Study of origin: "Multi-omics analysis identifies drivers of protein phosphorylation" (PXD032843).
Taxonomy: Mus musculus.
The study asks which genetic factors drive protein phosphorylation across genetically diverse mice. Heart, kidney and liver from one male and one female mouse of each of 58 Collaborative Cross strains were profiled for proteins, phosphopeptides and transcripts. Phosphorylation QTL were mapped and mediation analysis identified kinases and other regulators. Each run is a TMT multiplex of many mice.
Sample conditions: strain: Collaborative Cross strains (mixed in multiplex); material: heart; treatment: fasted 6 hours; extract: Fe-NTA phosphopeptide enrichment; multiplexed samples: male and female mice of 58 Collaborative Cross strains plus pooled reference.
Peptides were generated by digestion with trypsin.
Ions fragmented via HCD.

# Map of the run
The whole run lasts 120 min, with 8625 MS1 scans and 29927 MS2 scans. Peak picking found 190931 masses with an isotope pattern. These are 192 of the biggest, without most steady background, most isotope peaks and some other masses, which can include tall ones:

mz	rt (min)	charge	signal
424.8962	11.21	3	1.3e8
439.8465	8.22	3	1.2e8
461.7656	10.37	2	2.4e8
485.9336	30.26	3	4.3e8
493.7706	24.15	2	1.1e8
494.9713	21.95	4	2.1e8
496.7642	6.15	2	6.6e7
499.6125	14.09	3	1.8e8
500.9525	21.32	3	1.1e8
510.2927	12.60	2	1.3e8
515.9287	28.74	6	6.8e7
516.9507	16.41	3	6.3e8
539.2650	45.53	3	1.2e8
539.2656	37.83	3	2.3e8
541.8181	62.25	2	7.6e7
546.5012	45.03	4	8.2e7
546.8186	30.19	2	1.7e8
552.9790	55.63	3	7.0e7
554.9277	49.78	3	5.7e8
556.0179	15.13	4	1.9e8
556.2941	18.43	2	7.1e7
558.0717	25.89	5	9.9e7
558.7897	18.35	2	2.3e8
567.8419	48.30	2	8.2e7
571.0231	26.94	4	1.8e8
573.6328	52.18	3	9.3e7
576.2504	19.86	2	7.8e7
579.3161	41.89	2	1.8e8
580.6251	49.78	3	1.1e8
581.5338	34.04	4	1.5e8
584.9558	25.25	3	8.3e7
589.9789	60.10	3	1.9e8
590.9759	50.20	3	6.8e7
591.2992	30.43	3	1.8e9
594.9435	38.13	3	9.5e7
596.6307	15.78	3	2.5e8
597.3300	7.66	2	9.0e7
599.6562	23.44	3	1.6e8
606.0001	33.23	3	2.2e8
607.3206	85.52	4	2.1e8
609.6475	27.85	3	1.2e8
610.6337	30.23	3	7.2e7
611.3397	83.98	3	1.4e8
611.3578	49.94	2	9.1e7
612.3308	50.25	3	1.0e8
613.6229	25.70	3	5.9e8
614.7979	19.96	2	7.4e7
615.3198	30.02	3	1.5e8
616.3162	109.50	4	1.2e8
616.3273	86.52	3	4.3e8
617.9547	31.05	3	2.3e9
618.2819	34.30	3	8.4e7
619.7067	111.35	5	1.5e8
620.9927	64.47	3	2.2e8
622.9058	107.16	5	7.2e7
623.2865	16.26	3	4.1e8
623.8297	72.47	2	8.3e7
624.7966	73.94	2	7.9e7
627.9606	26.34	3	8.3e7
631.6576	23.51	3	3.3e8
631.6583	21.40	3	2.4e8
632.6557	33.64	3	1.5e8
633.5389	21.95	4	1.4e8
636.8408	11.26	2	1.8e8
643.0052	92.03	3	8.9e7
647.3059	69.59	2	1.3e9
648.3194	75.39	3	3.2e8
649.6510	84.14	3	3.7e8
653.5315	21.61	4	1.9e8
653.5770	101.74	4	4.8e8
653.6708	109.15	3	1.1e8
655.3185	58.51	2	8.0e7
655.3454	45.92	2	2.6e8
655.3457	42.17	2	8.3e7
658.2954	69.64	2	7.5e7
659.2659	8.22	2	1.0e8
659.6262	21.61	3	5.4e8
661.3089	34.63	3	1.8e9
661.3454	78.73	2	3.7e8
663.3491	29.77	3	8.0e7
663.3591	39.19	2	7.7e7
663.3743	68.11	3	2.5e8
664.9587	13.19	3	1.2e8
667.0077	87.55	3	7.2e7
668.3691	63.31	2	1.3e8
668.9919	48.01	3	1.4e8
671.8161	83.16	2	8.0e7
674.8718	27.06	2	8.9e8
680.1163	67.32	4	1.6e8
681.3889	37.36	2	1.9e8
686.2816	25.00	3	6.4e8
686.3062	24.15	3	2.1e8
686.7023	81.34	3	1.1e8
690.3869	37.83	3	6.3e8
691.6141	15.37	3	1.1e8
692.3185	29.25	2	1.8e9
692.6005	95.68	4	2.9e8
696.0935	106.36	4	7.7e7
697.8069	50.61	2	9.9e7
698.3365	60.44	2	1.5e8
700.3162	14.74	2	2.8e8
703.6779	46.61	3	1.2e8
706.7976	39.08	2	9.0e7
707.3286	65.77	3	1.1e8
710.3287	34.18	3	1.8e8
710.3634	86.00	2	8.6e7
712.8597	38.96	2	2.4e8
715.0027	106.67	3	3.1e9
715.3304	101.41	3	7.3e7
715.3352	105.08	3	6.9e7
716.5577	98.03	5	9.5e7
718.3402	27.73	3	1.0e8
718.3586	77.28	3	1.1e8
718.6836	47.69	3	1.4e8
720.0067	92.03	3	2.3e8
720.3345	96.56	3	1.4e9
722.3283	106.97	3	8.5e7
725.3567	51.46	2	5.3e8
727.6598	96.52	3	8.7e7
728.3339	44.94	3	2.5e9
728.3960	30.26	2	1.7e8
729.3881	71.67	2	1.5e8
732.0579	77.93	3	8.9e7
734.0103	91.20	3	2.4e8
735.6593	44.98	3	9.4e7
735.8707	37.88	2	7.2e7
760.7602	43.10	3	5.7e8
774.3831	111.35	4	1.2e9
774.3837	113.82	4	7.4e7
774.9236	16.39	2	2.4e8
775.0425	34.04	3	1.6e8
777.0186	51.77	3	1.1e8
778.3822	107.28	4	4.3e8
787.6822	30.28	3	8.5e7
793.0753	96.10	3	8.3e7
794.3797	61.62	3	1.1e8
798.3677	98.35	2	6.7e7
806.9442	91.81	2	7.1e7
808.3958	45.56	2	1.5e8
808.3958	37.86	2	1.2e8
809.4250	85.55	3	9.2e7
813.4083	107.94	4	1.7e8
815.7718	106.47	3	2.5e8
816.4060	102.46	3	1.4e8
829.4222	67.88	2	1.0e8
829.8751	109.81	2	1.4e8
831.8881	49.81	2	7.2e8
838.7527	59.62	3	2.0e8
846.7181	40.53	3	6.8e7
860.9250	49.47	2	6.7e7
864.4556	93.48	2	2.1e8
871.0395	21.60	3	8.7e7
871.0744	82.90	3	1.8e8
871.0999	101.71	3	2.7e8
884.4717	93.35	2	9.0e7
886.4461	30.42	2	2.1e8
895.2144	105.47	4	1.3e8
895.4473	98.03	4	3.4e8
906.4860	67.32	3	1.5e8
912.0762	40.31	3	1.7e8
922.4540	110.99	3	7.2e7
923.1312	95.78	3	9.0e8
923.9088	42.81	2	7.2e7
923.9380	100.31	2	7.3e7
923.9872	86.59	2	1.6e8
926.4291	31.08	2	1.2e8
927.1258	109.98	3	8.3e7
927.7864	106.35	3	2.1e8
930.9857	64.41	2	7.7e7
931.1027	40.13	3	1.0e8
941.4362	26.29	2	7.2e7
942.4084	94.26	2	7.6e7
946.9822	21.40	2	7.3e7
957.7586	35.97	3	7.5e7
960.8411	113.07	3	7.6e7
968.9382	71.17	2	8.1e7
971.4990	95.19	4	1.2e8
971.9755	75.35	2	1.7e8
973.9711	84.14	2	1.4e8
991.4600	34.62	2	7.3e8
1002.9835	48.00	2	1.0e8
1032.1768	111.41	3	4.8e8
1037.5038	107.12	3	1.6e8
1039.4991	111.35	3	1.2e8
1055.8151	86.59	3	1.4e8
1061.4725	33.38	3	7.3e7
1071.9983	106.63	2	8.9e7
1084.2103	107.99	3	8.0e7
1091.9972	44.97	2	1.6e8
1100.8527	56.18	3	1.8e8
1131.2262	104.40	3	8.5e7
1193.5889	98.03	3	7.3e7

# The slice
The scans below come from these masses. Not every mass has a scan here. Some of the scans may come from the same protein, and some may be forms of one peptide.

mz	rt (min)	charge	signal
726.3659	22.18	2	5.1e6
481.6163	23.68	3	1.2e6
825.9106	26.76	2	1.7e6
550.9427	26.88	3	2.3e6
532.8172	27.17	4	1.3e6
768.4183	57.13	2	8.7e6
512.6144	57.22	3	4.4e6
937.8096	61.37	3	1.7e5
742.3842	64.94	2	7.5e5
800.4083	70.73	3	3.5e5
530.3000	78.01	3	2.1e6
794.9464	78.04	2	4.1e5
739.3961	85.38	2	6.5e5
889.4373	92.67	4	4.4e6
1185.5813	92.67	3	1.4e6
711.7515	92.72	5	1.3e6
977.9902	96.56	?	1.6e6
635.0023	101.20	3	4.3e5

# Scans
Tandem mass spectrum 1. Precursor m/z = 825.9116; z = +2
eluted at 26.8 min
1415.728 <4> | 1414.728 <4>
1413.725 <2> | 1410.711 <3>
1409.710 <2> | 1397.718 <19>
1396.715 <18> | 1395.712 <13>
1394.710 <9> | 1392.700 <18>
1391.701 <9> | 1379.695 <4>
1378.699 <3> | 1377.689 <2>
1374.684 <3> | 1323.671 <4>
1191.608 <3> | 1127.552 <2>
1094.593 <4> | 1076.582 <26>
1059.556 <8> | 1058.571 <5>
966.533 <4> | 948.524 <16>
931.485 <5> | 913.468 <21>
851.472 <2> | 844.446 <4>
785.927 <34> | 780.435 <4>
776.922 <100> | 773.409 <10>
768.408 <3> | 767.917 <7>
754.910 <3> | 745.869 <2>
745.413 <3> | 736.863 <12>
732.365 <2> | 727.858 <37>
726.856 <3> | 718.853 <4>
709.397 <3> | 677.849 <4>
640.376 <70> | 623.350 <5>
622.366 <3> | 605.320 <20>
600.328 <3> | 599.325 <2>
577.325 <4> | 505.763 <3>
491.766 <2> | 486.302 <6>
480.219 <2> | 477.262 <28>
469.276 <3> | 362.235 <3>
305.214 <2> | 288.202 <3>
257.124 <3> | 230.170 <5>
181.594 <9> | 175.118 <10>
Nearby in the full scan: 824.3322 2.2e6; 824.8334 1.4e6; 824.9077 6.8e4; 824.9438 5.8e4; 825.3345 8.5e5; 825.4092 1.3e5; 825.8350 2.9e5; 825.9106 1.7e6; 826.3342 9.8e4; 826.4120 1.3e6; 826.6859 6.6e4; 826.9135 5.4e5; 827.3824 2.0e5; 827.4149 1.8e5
Best match: (tmtpro)-GDQPAAS(ph)PGPTLR
Chance of being right: 0.99
Protein: SH3 and multiple ankyrin repeat domains protein 3 (Shank3, Q4ACU6)
Fragment annotation:
y1: 175.118
y2: 288.202
tag ion: 305.214
b1: 362.235
y4-NH3: 469.276
b2: 477.262
y4: 486.302
a3: 577.325
b3: 605.320
y6-H2O: 622.366
y6-NH3: 623.350
y6: 640.376
y7-H3PO4: 709.397
a5: 745.413
b5: 773.409
prec-H3PO4++: 776.922
y8-H3PO4: 780.435
b6: 844.446
y9-H3PO4: 851.472
b7-H3PO4: 913.468
y10-H3PO4: 948.524
y11-H3PO4: 1076.582
y12-H3PO4: 1191.608

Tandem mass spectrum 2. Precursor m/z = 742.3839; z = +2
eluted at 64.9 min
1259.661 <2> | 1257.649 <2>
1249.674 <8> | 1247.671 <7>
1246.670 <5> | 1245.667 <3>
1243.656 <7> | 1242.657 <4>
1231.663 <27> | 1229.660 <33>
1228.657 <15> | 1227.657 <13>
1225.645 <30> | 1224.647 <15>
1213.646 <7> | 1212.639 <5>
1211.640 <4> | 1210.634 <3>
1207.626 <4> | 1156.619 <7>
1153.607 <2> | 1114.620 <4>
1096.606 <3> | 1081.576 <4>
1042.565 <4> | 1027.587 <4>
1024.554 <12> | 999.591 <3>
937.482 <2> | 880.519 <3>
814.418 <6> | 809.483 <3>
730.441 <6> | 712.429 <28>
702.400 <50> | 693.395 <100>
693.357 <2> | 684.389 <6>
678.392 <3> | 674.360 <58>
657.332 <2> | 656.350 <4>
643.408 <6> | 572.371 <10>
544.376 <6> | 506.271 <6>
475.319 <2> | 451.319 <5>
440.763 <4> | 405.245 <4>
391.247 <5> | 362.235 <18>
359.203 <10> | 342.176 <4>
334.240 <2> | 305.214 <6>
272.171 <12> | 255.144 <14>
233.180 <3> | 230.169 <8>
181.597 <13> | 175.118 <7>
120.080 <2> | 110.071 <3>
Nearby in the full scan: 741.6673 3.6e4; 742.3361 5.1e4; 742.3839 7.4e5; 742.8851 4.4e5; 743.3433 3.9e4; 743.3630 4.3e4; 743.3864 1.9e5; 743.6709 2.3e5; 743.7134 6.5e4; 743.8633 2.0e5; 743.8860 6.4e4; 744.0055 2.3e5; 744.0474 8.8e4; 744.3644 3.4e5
Best match: (tmtpro)-GPLAS(ph)PAFSPR
Chance of being right: 0.99
Protein: SH3 and multiple ankyrin repeat domains protein 3 (Shank3, Q4ACU6)
Fragment annotation:
Imm-F: 120.080
y1: 175.118
y2-NH3: 255.144
y2: 272.171
tag ion: 305.214
a1: 334.240
y3-NH3: 342.176
y3: 359.203
b1: 362.235
y4: 506.271
a3: 544.376
b3: 572.371
b4: 643.408
y6-H2O: 656.350
y6-NH3: 657.332
y6: 674.360
prec-H3PO4++: 693.395
b5-H3PO4: 712.429
b6-H3PO4: 809.483
y8-H3PO4: 814.418
b7-H3PO4: 880.519
y10-H3PO4: 1024.554
b8-H3PO4: 1027.587
b9-H3PO4: 1114.620

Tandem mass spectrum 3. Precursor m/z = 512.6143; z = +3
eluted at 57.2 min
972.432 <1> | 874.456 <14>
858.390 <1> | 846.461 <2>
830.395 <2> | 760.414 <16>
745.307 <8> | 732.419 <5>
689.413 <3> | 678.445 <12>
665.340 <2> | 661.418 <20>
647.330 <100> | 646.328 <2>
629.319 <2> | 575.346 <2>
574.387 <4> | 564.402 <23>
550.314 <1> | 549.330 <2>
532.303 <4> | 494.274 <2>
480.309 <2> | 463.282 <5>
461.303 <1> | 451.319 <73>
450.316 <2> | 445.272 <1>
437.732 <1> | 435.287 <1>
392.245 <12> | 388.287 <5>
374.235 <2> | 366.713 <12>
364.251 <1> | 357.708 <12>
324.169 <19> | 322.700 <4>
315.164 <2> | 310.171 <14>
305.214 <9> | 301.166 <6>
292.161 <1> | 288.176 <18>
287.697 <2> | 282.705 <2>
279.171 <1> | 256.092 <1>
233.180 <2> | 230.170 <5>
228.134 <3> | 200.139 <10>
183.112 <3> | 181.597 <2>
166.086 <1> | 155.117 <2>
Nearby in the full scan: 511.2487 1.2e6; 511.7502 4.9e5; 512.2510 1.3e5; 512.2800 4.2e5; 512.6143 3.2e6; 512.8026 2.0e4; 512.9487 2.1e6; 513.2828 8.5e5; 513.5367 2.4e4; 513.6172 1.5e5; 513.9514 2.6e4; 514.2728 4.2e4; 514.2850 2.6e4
Best match: (tmtpro)-SAS(ph)DINLK(tmtpro)
Chance of being right: 0.99
Protein: SH3 and multiple ankyrin repeat domains protein 3 (Shank3, Q4ACU6)
Fragment annotation:
internal-IN-CO: 200.139
internal-IN: 228.134
y2++: 282.705
tag ion: 305.214
a1: 364.251
b1: 392.245
a2: 435.287
b2-H2O: 445.272
y1: 451.319
b2: 463.282
b3-H3PO4: 532.303
y2: 564.402
b4-H3PO4: 647.330
y3-NH3: 661.418
y3: 678.445
b4: 745.307
b5-H3PO4: 760.414
a5: 830.395
b5: 858.390
b6-H3PO4: 874.456
b6: 972.432

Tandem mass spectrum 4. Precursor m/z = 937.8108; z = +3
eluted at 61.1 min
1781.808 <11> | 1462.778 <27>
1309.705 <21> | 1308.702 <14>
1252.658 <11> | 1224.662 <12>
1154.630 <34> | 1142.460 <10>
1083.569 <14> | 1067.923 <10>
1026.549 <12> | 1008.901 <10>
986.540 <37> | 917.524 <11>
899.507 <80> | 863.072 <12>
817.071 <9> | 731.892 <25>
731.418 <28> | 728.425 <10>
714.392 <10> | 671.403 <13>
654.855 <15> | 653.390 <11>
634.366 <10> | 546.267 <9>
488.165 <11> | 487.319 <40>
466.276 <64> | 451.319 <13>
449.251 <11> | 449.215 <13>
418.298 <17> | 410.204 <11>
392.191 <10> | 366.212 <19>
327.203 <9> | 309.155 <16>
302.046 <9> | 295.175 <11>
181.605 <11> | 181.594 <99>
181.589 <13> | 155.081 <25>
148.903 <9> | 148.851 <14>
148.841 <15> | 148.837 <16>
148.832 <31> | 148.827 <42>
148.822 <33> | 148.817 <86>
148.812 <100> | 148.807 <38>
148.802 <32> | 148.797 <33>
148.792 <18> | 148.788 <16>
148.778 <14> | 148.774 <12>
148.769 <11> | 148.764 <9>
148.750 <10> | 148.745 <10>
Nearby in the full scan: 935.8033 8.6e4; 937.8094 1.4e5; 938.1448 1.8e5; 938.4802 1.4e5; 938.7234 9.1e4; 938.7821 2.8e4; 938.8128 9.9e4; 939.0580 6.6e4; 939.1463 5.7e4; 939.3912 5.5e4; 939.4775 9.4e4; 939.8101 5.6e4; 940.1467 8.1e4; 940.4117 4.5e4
Best match: (tmtpro)-IS(ph)PSGPGGSGPAPGPGPASPAPPAPPPR
Chance of being right: 0.90
Next best: (tmtpro)-ISPS(ph)GPGGSGPAPGPGPASPAPPAPPPR (prob. 0.10)
These differ only in where the modification sits.
Protein: SH3 and multiple ankyrin repeat domains protein 3 (Shank3, Q4ACU6)
Fragment annotation (best match):
internal-PGPG: 309.155
y7++: 366.212
internal-PGPAS: 410.204
b1: 418.298
y4-NH3: 449.251
y4: 466.276
b2-H3PO4: 487.319
y6: 634.366
y14++: 654.855
b4-H3PO4: 671.403
y7-NH3: 714.392
b5-H3PO4: 728.425
y7: 731.418
y16++: 731.892
y9: 899.507
y10: 986.540
b9-H3PO4: 1026.549
b10-H3PO4: 1083.569
y12: 1154.630
y14: 1308.702
y14 isotope: 1309.705
y16: 1462.778

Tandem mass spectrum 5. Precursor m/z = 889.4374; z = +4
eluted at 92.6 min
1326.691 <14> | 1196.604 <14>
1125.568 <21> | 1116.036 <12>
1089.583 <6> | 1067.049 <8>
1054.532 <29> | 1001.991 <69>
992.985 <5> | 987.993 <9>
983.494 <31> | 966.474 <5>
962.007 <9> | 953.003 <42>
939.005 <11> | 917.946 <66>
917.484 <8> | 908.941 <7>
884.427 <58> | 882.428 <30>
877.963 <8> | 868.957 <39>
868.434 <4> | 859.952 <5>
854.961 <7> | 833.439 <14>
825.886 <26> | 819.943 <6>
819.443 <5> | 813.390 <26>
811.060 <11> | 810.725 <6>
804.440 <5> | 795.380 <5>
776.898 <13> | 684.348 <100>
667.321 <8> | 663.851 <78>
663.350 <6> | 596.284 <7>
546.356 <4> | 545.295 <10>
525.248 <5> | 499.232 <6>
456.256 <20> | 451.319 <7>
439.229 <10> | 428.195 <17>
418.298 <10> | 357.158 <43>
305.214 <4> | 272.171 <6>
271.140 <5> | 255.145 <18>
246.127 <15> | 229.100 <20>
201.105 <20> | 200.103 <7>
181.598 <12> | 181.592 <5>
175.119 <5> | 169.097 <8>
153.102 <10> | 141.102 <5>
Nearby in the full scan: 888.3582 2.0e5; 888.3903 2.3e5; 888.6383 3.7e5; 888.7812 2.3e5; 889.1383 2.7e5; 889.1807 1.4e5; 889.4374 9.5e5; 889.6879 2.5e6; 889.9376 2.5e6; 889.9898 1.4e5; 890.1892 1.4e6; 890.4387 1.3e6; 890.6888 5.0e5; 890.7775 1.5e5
Best match: (tmtpro)-LGAEEERPGT(ph)PELAPAPMQAAAVAEPMPSPR
Chance of being right: 0.99
Protein: SH3 and multiple ankyrin repeat domains protein 3 (Shank3, Q4ACU6)
Fragment annotation:
internal-AP-CO: 141.102
internal-AP: 169.097
y1: 175.119
internal-QA: 200.103
internal-PM-CO: 201.105
internal-PM: 229.100
y2-NH3: 255.145
internal-QAA: 271.140
y2: 272.171
tag ion: 305.214
internal-PMQ: 357.158
b1: 418.298
internal-APMQ: 428.195
y4-NH3: 439.229
y4: 456.256
internal-PMQAA: 499.232
internal-PAPMQ: 525.248
b7++: 545.295
b3: 546.356
internal-PAPMQA: 596.284
b10-H3PO4++: 663.851
y6-NH3: 667.321
y6: 684.348
y7-H2O: 795.380
b5: 804.440
y7: 813.390
b12++: 825.886
b13-H3PO4++: 833.439
b14-H3PO4++: 868.957
b13++: 882.428
y8: 884.427
b14-H2O++: 908.941
b15-H3PO4++: 917.484
b14++: 917.946
b15++: 966.474
y9: 983.494
b16-H2O++: 992.985
b16++: 1001.991
y10: 1054.532
b18-H3PO4++: 1067.049
b7: 1089.583
b18++: 1116.036
y11: 1125.568
y12: 1196.604
b10-H3PO4: 1326.691

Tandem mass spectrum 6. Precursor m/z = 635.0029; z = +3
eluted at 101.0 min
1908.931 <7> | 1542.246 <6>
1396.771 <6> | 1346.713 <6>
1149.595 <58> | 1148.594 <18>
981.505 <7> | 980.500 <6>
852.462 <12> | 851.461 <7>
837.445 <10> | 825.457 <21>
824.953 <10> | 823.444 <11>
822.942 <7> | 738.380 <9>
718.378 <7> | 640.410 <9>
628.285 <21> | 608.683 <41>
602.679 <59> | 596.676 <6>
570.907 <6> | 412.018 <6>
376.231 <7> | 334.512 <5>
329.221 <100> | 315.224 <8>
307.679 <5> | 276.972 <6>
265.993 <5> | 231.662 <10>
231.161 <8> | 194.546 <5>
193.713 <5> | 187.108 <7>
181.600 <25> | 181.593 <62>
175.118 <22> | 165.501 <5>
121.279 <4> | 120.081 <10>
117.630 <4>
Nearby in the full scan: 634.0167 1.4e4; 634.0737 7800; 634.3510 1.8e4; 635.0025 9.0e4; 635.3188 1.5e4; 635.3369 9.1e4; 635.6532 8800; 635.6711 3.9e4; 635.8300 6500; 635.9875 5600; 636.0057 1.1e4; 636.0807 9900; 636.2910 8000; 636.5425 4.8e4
Best match: (tmtpro)-RIT(ph)PAEISSLFER
Chance of being right: 0.99
Protein: SH3 and multiple ankyrin repeat domains protein 3 (Shank3, Q4ACU6)
Fragment annotation:
Imm-F: 120.081
y1: 175.118
b1++: 231.161
b3-H3PO4++: 329.221
b10-NH3++: 718.378
y6: 738.380
y7: 851.461
b4: 852.462
y8: 980.500
y10: 1148.594

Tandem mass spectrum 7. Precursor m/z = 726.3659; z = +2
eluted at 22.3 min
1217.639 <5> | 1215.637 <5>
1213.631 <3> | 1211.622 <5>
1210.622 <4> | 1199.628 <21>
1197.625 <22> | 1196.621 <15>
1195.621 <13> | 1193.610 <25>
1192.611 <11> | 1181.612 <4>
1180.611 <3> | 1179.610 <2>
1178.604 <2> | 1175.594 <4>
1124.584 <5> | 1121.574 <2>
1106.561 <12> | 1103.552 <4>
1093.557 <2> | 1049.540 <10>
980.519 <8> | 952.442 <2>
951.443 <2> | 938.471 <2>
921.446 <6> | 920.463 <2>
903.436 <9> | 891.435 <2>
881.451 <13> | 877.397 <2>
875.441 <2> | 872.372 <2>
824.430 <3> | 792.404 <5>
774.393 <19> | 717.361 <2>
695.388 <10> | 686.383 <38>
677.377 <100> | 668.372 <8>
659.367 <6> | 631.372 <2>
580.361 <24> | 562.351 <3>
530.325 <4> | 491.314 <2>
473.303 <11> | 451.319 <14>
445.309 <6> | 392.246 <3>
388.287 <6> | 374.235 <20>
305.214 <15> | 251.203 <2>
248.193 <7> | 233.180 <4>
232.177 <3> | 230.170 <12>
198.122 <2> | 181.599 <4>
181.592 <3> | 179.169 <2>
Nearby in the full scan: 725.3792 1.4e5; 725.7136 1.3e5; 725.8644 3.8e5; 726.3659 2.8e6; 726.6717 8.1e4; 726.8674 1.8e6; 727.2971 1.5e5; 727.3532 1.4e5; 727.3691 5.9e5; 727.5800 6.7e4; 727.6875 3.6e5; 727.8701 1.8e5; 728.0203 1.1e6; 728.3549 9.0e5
Best match: (tmtpro)-S(ph)VGEDEK(tmtpro)
Chance of being right: 0.99
Protein: SH3 and multiple ankyrin repeat domains protein 3 (Shank3, Q4ACU6)
Fragment annotation:
tag ion: 305.214
y1: 451.319
b2-H3PO4: 473.303
b3-H3PO4: 530.325
y2-H2O: 562.351
y2: 580.361
b4-H3PO4: 659.367
prec-H3PO4++: 677.377
y3: 695.388
prec-H2O++: 717.361
b5-H3PO4: 774.393
y4: 824.430
b5: 872.372
y5: 881.451
b6-H3PO4: 903.436
y6: 980.519

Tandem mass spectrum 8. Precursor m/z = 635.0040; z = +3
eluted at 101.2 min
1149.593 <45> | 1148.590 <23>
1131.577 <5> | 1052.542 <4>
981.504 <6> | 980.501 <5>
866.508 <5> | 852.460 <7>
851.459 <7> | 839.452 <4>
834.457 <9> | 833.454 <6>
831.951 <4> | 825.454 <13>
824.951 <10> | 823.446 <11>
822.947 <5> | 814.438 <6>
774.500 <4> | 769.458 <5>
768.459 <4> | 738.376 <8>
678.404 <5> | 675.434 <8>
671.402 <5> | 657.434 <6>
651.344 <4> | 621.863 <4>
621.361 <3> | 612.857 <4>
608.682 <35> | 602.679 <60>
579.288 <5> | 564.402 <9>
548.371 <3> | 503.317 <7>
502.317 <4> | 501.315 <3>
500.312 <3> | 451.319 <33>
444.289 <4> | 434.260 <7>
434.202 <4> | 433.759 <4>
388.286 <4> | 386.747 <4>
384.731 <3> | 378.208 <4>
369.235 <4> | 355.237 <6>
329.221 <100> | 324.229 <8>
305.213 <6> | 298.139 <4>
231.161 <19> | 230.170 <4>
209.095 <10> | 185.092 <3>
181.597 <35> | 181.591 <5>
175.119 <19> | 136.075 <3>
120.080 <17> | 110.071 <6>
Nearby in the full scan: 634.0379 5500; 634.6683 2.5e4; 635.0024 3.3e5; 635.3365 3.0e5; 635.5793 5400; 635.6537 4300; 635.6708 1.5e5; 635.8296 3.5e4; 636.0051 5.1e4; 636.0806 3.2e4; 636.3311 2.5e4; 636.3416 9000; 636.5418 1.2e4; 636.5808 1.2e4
Same precursor as scan 6 and at about the same time. The peaks in common include that scan's b1++, b4, y1, y6, y7, y8 and y10.
Best match: (tmtpro)-RIT(ph)PAEISSLFER
Chance of being right: 0.99
Protein: SH3 and multiple ankyrin repeat domains protein 3 (Shank3, Q4ACU6)
Fragment annotation:
Imm-F: 120.080
y1: 175.119
b1++: 231.161
internal-PAE: 298.139
tag ion: 305.213
b3-H3PO4++: 329.221
b3++: 378.208
y3-NH3: 434.202
b9-H3PO4++: 621.361
b9-H3PO4++ isotope: 621.863
y5: 651.344
b3-H3PO4: 657.434
y6: 738.376
y7-H2O: 833.454
b4-H2O: 834.457
y7: 851.459
b4: 852.460
y8: 980.501
y8 isotope: 981.504
b6: 1052.542
y10: 1148.590

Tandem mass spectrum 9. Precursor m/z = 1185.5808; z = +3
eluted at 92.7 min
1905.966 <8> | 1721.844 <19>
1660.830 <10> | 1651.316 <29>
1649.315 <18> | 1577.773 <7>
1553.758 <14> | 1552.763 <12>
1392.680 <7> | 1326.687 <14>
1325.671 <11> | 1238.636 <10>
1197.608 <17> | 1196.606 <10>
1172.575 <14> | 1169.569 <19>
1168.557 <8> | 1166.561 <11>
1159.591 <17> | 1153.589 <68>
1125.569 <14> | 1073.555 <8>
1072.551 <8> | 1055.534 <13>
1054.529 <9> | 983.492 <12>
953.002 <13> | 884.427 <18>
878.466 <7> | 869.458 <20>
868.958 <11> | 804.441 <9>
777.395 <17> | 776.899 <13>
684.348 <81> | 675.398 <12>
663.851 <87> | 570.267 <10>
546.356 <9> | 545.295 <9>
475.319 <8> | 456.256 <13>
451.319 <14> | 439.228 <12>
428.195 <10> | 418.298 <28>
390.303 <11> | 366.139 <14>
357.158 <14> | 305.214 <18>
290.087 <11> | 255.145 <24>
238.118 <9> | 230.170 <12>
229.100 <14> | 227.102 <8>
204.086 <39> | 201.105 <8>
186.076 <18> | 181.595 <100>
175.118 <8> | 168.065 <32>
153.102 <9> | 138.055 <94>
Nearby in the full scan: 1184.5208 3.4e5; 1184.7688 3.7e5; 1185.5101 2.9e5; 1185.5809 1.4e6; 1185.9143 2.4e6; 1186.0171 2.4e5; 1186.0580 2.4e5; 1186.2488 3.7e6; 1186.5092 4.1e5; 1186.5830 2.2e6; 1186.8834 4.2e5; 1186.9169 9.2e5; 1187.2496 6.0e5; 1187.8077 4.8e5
The same neutral mass as scan 5, at another charge and at about the same time. The peaks in common include scan 5's y1, y4, y6, y8, y9, y10, y11 and y12.
Best match: (tmtpro)-LGAEEERPGT(ph)PELAPAPMQAAAVAEPMPSPR
Chance of being right: 0.99
Protein: SH3 and multiple ankyrin repeat domains protein 3 (Shank3, Q4ACU6)
Fragment annotation:
y1: 175.118
y2-NH3: 255.145
tag ion: 305.214
internal-PMQ: 357.158
a1: 390.303
b1: 418.298
internal-APMQ: 428.195
y4-NH3: 439.228
y4: 456.256
b2: 475.319
b7++: 545.295
b3: 546.356
y5-NH3: 570.267
b10-H3PO4++: 663.851
b4: 675.398
y6: 684.348
b5: 804.441
b14-H3PO4++: 868.958
b14-H3PO4++ isotope: 869.458
y8: 884.427
y9: 983.492
y10: 1054.529
b7-NH3: 1072.551
b7-NH3 isotope: 1073.555
y11: 1125.569
y12: 1196.606
b10-H3PO4: 1326.687
y15: 1552.763
y15 isotope: 1553.758

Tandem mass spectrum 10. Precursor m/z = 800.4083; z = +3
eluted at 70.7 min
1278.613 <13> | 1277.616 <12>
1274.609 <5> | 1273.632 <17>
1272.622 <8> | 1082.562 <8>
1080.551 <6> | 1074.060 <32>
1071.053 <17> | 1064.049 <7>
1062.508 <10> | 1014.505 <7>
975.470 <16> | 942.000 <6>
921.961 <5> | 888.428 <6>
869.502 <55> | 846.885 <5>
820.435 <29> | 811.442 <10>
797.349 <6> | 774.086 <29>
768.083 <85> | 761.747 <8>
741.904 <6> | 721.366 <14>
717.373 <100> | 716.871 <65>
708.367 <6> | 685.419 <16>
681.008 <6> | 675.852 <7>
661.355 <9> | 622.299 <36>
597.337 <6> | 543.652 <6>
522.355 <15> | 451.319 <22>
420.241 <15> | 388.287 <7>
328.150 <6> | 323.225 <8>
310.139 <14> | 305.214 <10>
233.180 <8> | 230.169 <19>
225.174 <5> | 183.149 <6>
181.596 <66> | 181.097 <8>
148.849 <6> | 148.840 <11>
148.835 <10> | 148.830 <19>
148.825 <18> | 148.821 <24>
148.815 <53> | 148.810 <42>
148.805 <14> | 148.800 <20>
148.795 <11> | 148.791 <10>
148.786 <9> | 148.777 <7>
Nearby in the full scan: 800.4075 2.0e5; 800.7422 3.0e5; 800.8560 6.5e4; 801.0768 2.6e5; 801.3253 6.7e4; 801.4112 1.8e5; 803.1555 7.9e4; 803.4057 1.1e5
Best match: (tmtpro)-DSDVVPFRET(ph)PSYAK(tmtpro)
Chance of being right: 0.99
Protein: SH3 and multiple ankyrin repeat domains protein 3 (Shank3, Q4ACU6)
Fragment annotation:
tag ion: 305.214
b1: 420.241
y1: 451.319
y2: 522.355
b3: 622.299
y3: 685.419
b10-H3PO4++: 716.871
b10-H3PO4++ isotope: 717.373
b4: 721.366
b5: 820.435
y5: 869.502

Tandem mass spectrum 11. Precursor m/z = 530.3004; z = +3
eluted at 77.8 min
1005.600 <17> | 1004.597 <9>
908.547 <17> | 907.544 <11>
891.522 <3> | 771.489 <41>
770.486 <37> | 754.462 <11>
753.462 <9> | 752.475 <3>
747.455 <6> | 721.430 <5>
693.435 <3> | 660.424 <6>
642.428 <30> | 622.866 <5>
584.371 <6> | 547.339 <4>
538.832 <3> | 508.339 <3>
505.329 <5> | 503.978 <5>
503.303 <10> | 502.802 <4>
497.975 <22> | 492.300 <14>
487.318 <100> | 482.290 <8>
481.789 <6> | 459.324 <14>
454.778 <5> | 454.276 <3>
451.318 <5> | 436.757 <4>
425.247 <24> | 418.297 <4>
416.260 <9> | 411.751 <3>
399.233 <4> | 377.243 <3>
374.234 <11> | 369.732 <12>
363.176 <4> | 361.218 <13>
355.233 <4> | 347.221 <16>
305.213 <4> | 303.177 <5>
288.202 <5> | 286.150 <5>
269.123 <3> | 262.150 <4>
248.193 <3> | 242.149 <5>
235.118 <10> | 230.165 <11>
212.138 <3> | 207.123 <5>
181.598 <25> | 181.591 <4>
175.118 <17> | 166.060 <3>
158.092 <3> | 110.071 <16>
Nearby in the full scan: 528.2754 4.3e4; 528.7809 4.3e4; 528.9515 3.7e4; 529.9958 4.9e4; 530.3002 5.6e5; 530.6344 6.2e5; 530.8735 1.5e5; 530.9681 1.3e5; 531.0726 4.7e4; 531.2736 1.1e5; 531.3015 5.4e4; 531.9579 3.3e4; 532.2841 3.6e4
Best match: (tmtpro)-S(ph)LPHQLLLQR
Chance of being right: 0.99
Protein: SH3 and multiple ankyrin repeat domains protein 3 (Shank3, Q4ACU6)
Fragment annotation:
Imm-H: 110.071
y1-NH3: 158.092
y1: 175.118
internal-PH-CO: 207.123
internal-PH: 235.118
internal-QL: 242.149
y2-NH3: 286.150
y2: 303.177
tag ion: 305.213
internal-QLL: 355.233
b4-H3PO4++: 361.218
internal-PHQ: 363.176
y3-NH3: 399.233
y3: 416.260
b5-H3PO4++: 425.247
y7++: 454.276
b6-H3PO4++: 481.789
b2-H3PO4: 487.318
y8++: 502.802
b3-H3PO4: 584.371
y5: 642.428
b4-H3PO4: 721.430
y6-NH3: 753.462
y6: 770.486
y7: 907.544
y8: 1004.597

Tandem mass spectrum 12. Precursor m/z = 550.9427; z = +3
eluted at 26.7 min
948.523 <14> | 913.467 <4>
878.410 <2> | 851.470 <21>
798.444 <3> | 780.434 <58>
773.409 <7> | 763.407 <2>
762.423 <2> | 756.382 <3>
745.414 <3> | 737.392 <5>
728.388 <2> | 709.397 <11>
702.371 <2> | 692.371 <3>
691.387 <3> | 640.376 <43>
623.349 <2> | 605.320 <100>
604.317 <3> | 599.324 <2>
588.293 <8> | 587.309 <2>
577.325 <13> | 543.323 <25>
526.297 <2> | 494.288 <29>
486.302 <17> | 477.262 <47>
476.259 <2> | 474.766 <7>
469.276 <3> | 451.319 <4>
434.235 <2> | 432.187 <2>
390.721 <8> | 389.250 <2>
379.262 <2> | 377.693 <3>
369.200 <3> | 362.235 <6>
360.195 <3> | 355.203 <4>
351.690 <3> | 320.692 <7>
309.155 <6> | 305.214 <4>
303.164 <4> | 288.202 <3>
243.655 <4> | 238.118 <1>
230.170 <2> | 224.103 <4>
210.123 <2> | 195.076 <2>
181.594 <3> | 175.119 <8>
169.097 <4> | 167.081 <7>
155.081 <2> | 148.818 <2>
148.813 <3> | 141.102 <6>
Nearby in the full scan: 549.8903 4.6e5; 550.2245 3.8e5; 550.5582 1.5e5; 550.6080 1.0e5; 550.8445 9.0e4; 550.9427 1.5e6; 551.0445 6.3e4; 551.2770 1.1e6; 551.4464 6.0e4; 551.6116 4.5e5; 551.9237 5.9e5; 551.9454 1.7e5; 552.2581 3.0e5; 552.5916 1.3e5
The same neutral mass as scan 1, in a different charge state and at about the same time. Shared peaks include that scan's b1, b2, b3, b5, y1, y2, y4 and y6.
Best match: (tmtpro)-GDQPAAS(ph)PGPTLR
Chance of being right: 0.99
Protein: SH3 and multiple ankyrin repeat domains protein 3 (Shank3, Q4ACU6)
Fragment annotation:
internal-PA-CO: 141.102
internal-PG: 155.081
internal-PA: 169.097
y1: 175.119
y4++: 243.655
y2: 288.202
tag ion: 305.214
y6++: 320.692
y7-H3PO4++: 355.203
b1: 362.235
y3: 389.250
y8-H3PO4++: 390.721
y4-NH3: 469.276
y10-H3PO4++: 474.766
b2: 477.262
y4: 486.302
y5-NH3: 526.297
y5: 543.323
a3: 577.325
b3-H2O: 587.309
b3-NH3: 588.293
b3: 605.320
y6-NH3: 623.349
y6: 640.376
b4: 702.371
y7-H3PO4: 709.397
a5: 745.414
b5-NH3: 756.382
b5: 773.409
y8-H3PO4: 780.434
y9-H3PO4: 851.470
y8: 878.410
b7-H3PO4: 913.467
y10-H3PO4: 948.523

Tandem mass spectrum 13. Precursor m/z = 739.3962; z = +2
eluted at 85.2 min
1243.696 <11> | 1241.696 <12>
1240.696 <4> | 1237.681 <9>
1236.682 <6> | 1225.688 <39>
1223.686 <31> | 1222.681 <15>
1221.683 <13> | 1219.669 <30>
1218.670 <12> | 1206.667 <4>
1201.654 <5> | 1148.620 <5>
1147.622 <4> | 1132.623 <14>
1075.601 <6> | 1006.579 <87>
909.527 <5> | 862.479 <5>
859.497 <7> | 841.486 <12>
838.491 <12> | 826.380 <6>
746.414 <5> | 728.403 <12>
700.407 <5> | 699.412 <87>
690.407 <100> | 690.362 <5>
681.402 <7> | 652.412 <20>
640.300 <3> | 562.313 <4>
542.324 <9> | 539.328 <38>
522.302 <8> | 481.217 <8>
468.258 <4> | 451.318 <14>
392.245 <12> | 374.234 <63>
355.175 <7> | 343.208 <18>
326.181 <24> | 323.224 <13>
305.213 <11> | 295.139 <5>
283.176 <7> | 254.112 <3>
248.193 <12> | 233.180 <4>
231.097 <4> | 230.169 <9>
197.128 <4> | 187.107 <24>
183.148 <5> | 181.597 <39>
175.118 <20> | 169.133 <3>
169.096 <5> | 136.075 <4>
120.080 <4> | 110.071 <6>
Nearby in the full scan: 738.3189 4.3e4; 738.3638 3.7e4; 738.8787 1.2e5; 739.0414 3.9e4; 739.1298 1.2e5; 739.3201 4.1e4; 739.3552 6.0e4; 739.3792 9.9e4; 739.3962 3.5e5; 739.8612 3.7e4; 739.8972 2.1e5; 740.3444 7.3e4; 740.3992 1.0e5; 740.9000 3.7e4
Best match: (tmtpro)-S(ph)PAWIPVPAR
Chance of being right: 0.99
Protein: SH3 and multiple ankyrin repeat domains protein 3 (Shank3, Q4ACU6)
Fragment annotation:
y1: 175.118
tag ion: 305.213
y3-NH3: 326.181
y3: 343.208
internal-PAW: 355.175
internal-PAWI: 468.258
y5-NH3: 522.302
y5: 539.328
b3-H3PO4: 542.324
b3: 640.300
y6: 652.412
prec-H3PO4++: 690.407
b4-H3PO4: 728.403
b4: 826.380
y7: 838.491
b5-H3PO4: 841.486
y8: 909.527
y9: 1006.579

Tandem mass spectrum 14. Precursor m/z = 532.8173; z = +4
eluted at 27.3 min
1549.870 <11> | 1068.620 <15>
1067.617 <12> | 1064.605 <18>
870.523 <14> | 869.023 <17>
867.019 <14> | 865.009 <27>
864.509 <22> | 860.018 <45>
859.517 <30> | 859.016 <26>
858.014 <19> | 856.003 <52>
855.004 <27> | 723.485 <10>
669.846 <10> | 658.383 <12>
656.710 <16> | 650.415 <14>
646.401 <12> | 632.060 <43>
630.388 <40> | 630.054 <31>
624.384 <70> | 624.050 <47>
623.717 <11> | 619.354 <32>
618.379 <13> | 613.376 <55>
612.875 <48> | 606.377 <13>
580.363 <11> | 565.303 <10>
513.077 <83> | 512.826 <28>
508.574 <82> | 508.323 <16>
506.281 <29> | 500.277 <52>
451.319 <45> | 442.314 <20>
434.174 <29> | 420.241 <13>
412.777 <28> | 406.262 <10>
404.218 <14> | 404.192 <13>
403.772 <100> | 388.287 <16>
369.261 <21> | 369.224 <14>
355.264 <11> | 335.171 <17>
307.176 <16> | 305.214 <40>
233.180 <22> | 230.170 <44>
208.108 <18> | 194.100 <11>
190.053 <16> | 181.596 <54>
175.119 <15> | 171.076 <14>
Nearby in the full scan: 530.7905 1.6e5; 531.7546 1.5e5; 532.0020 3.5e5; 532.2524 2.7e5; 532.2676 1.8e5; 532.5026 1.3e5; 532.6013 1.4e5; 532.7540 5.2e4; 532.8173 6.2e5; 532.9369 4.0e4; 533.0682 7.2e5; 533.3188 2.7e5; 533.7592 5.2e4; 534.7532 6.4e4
Best match: (tmtpro)-K(tmtpro)S(ph)PEDK(tmtpro)K(tmtpro)
Chance of being right: 0.65
Next best: something else (prob. 0.35)
Protein: SH3 and multiple ankyrin repeat domains protein 3 (Shank3, Q4ACU6), if the peptide is right
Fragment annotation:
tag ion: 305.214
b1++: 369.261
b2-H3PO4++: 403.772
y2++: 442.314
y1: 451.319
prec-H3PO4++++: 508.323
y5++: 612.875
y5++ isotope: 613.376

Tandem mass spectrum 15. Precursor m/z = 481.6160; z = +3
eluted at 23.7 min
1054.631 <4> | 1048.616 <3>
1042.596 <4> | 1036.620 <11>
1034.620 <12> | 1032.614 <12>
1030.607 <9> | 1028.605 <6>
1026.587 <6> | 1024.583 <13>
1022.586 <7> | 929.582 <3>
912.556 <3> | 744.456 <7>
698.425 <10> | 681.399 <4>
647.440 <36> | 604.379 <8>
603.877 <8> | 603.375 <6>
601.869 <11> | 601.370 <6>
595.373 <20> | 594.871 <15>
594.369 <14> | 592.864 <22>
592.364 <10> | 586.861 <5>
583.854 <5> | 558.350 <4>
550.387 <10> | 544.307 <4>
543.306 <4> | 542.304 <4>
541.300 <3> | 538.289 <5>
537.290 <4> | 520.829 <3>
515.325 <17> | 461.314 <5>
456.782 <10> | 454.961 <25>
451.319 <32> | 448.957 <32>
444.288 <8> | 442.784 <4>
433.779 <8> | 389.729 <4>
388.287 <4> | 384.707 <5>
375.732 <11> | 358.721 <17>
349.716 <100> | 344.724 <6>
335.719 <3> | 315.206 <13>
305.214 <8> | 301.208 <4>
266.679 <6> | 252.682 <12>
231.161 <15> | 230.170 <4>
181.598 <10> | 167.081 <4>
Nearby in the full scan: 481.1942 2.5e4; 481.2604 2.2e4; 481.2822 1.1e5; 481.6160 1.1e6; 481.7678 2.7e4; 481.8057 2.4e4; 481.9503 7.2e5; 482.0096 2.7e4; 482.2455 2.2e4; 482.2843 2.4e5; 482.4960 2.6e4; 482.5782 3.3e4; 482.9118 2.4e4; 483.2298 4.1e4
Best match: (tmtpro)-RAPS(ph)PVK(tmtpro)
Chance of being right: 0.99
Protein: SH3 and multiple ankyrin repeat domains protein 3 (Shank3, Q4ACU6)
Fragment annotation:
b1++: 231.161
b2++: 266.679
tag ion: 305.214
b3++: 315.206
b4-H3PO4++: 349.716
prec-H3PO4+++: 448.957
y1: 451.319
b1: 461.314
b2-NH3: 515.325
y2: 550.387
y3: 647.440
b4-H3PO4: 698.425

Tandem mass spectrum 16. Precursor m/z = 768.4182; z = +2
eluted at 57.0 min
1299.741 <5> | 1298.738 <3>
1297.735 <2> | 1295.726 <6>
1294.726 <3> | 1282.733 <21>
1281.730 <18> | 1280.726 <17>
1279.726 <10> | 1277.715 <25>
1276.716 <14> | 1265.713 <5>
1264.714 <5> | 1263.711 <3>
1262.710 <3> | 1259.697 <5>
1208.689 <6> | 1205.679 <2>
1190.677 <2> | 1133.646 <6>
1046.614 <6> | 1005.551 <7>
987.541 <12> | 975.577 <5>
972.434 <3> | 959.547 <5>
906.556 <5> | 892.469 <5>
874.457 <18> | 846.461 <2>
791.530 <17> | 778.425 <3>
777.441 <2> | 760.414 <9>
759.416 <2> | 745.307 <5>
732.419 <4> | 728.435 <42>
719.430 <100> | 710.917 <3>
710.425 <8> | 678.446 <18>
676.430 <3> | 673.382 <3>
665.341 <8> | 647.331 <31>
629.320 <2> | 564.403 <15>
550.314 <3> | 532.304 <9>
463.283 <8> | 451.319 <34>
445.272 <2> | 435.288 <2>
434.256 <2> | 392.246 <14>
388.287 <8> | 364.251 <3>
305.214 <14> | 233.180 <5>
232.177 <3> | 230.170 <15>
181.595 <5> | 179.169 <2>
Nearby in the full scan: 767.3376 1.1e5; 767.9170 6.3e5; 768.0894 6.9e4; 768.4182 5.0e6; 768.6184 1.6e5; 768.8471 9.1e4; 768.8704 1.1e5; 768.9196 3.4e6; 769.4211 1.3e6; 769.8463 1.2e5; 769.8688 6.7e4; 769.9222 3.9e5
Same neutral mass as scan 3, at another charge and at about the same time. Shared peaks include that scan's b1, b2, b4, b6, y1, y2 and y3.
Best match: (tmtpro)-SAS(ph)DINLK(tmtpro)
Chance of being right: 0.99
Protein: SH3 and multiple ankyrin repeat domains protein 3 (Shank3, Q4ACU6)
Fragment annotation:
tag ion: 305.214
a1: 364.251
b1: 392.246
a2: 435.288
b2-H2O: 445.272
y1: 451.319
b2: 463.283
b3-H3PO4: 532.304
y2: 564.403
b4-H3PO4: 647.331
y3: 678.446
prec-H3PO4++: 719.430
b4: 745.307
prec-H2O++: 759.416
b5-H3PO4: 760.414
y4: 791.530
b6-H3PO4: 874.457
y5: 906.556
b6: 972.434
y6-H3PO4: 975.577
b7-H3PO4: 987.541
y7-H3PO4: 1046.614

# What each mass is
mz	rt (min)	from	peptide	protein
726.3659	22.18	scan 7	(tmtpro)-S(ph)VGEDEK(tmtpro)	Shank3
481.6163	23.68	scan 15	(tmtpro)-RAPS(ph)PVK(tmtpro)	Shank3
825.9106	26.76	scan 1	(tmtpro)-GDQPAAS(ph)PGPTLR	Shank3
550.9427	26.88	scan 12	(tmtpro)-GDQPAAS(ph)PGPTLR	Shank3
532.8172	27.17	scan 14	(tmtpro)-K(tmtpro)S(ph)PEDK(tmtpro)K(tmtpro) (uncertain)	Shank3, if the peptide is right
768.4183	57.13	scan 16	(tmtpro)-SAS(ph)DINLK(tmtpro)	Shank3
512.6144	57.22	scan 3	(tmtpro)-SAS(ph)DINLK(tmtpro)	Shank3
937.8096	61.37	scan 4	(tmtpro)-IS(ph)PSGPGGSGPAPGPGPASPAPPAPPPR (site uncertain)	Shank3
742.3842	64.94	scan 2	(tmtpro)-GPLAS(ph)PAFSPR	Shank3
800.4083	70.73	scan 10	(tmtpro)-DSDVVPFRET(ph)PSYAK(tmtpro)	Shank3
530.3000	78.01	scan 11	(tmtpro)-S(ph)LPHQLLLQR	Shank3
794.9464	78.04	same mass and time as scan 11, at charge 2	(tmtpro)-S(ph)LPHQLLLQR	Shank3
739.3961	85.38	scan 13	(tmtpro)-S(ph)PAWIPVPAR	Shank3
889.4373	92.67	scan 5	(tmtpro)-LGAEEERPGT(ph)PELAPAPMQAAAVAEPMPSPR	Shank3
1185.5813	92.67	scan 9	(tmtpro)-LGAEEERPGT(ph)PELAPAPMQAAAVAEPMPSPR	Shank3
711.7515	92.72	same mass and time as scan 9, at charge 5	(tmtpro)-LGAEEERPGT(ph)PELAPAPMQAAAVAEPMPSPR	Shank3
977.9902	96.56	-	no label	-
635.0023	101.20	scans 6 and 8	(tmtpro)-RIT(ph)PAEISSLFER	Shank3

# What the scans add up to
- Scans 1, 2, 3, 4, 5, 6, 7, 8, 9, 10, 11, 12, 13, 15 and 16: 11 peptides of SH3 and multiple ankyrin repeat domains protein 3 (Shank3, Q4ACU6). These scans cover residues 340-354, 373-403, 433-460, 747-759, 781-787, 1155-1175, 1225-1255 and 1574-1580 of its 1730 residues. Scan 14 may belong here too.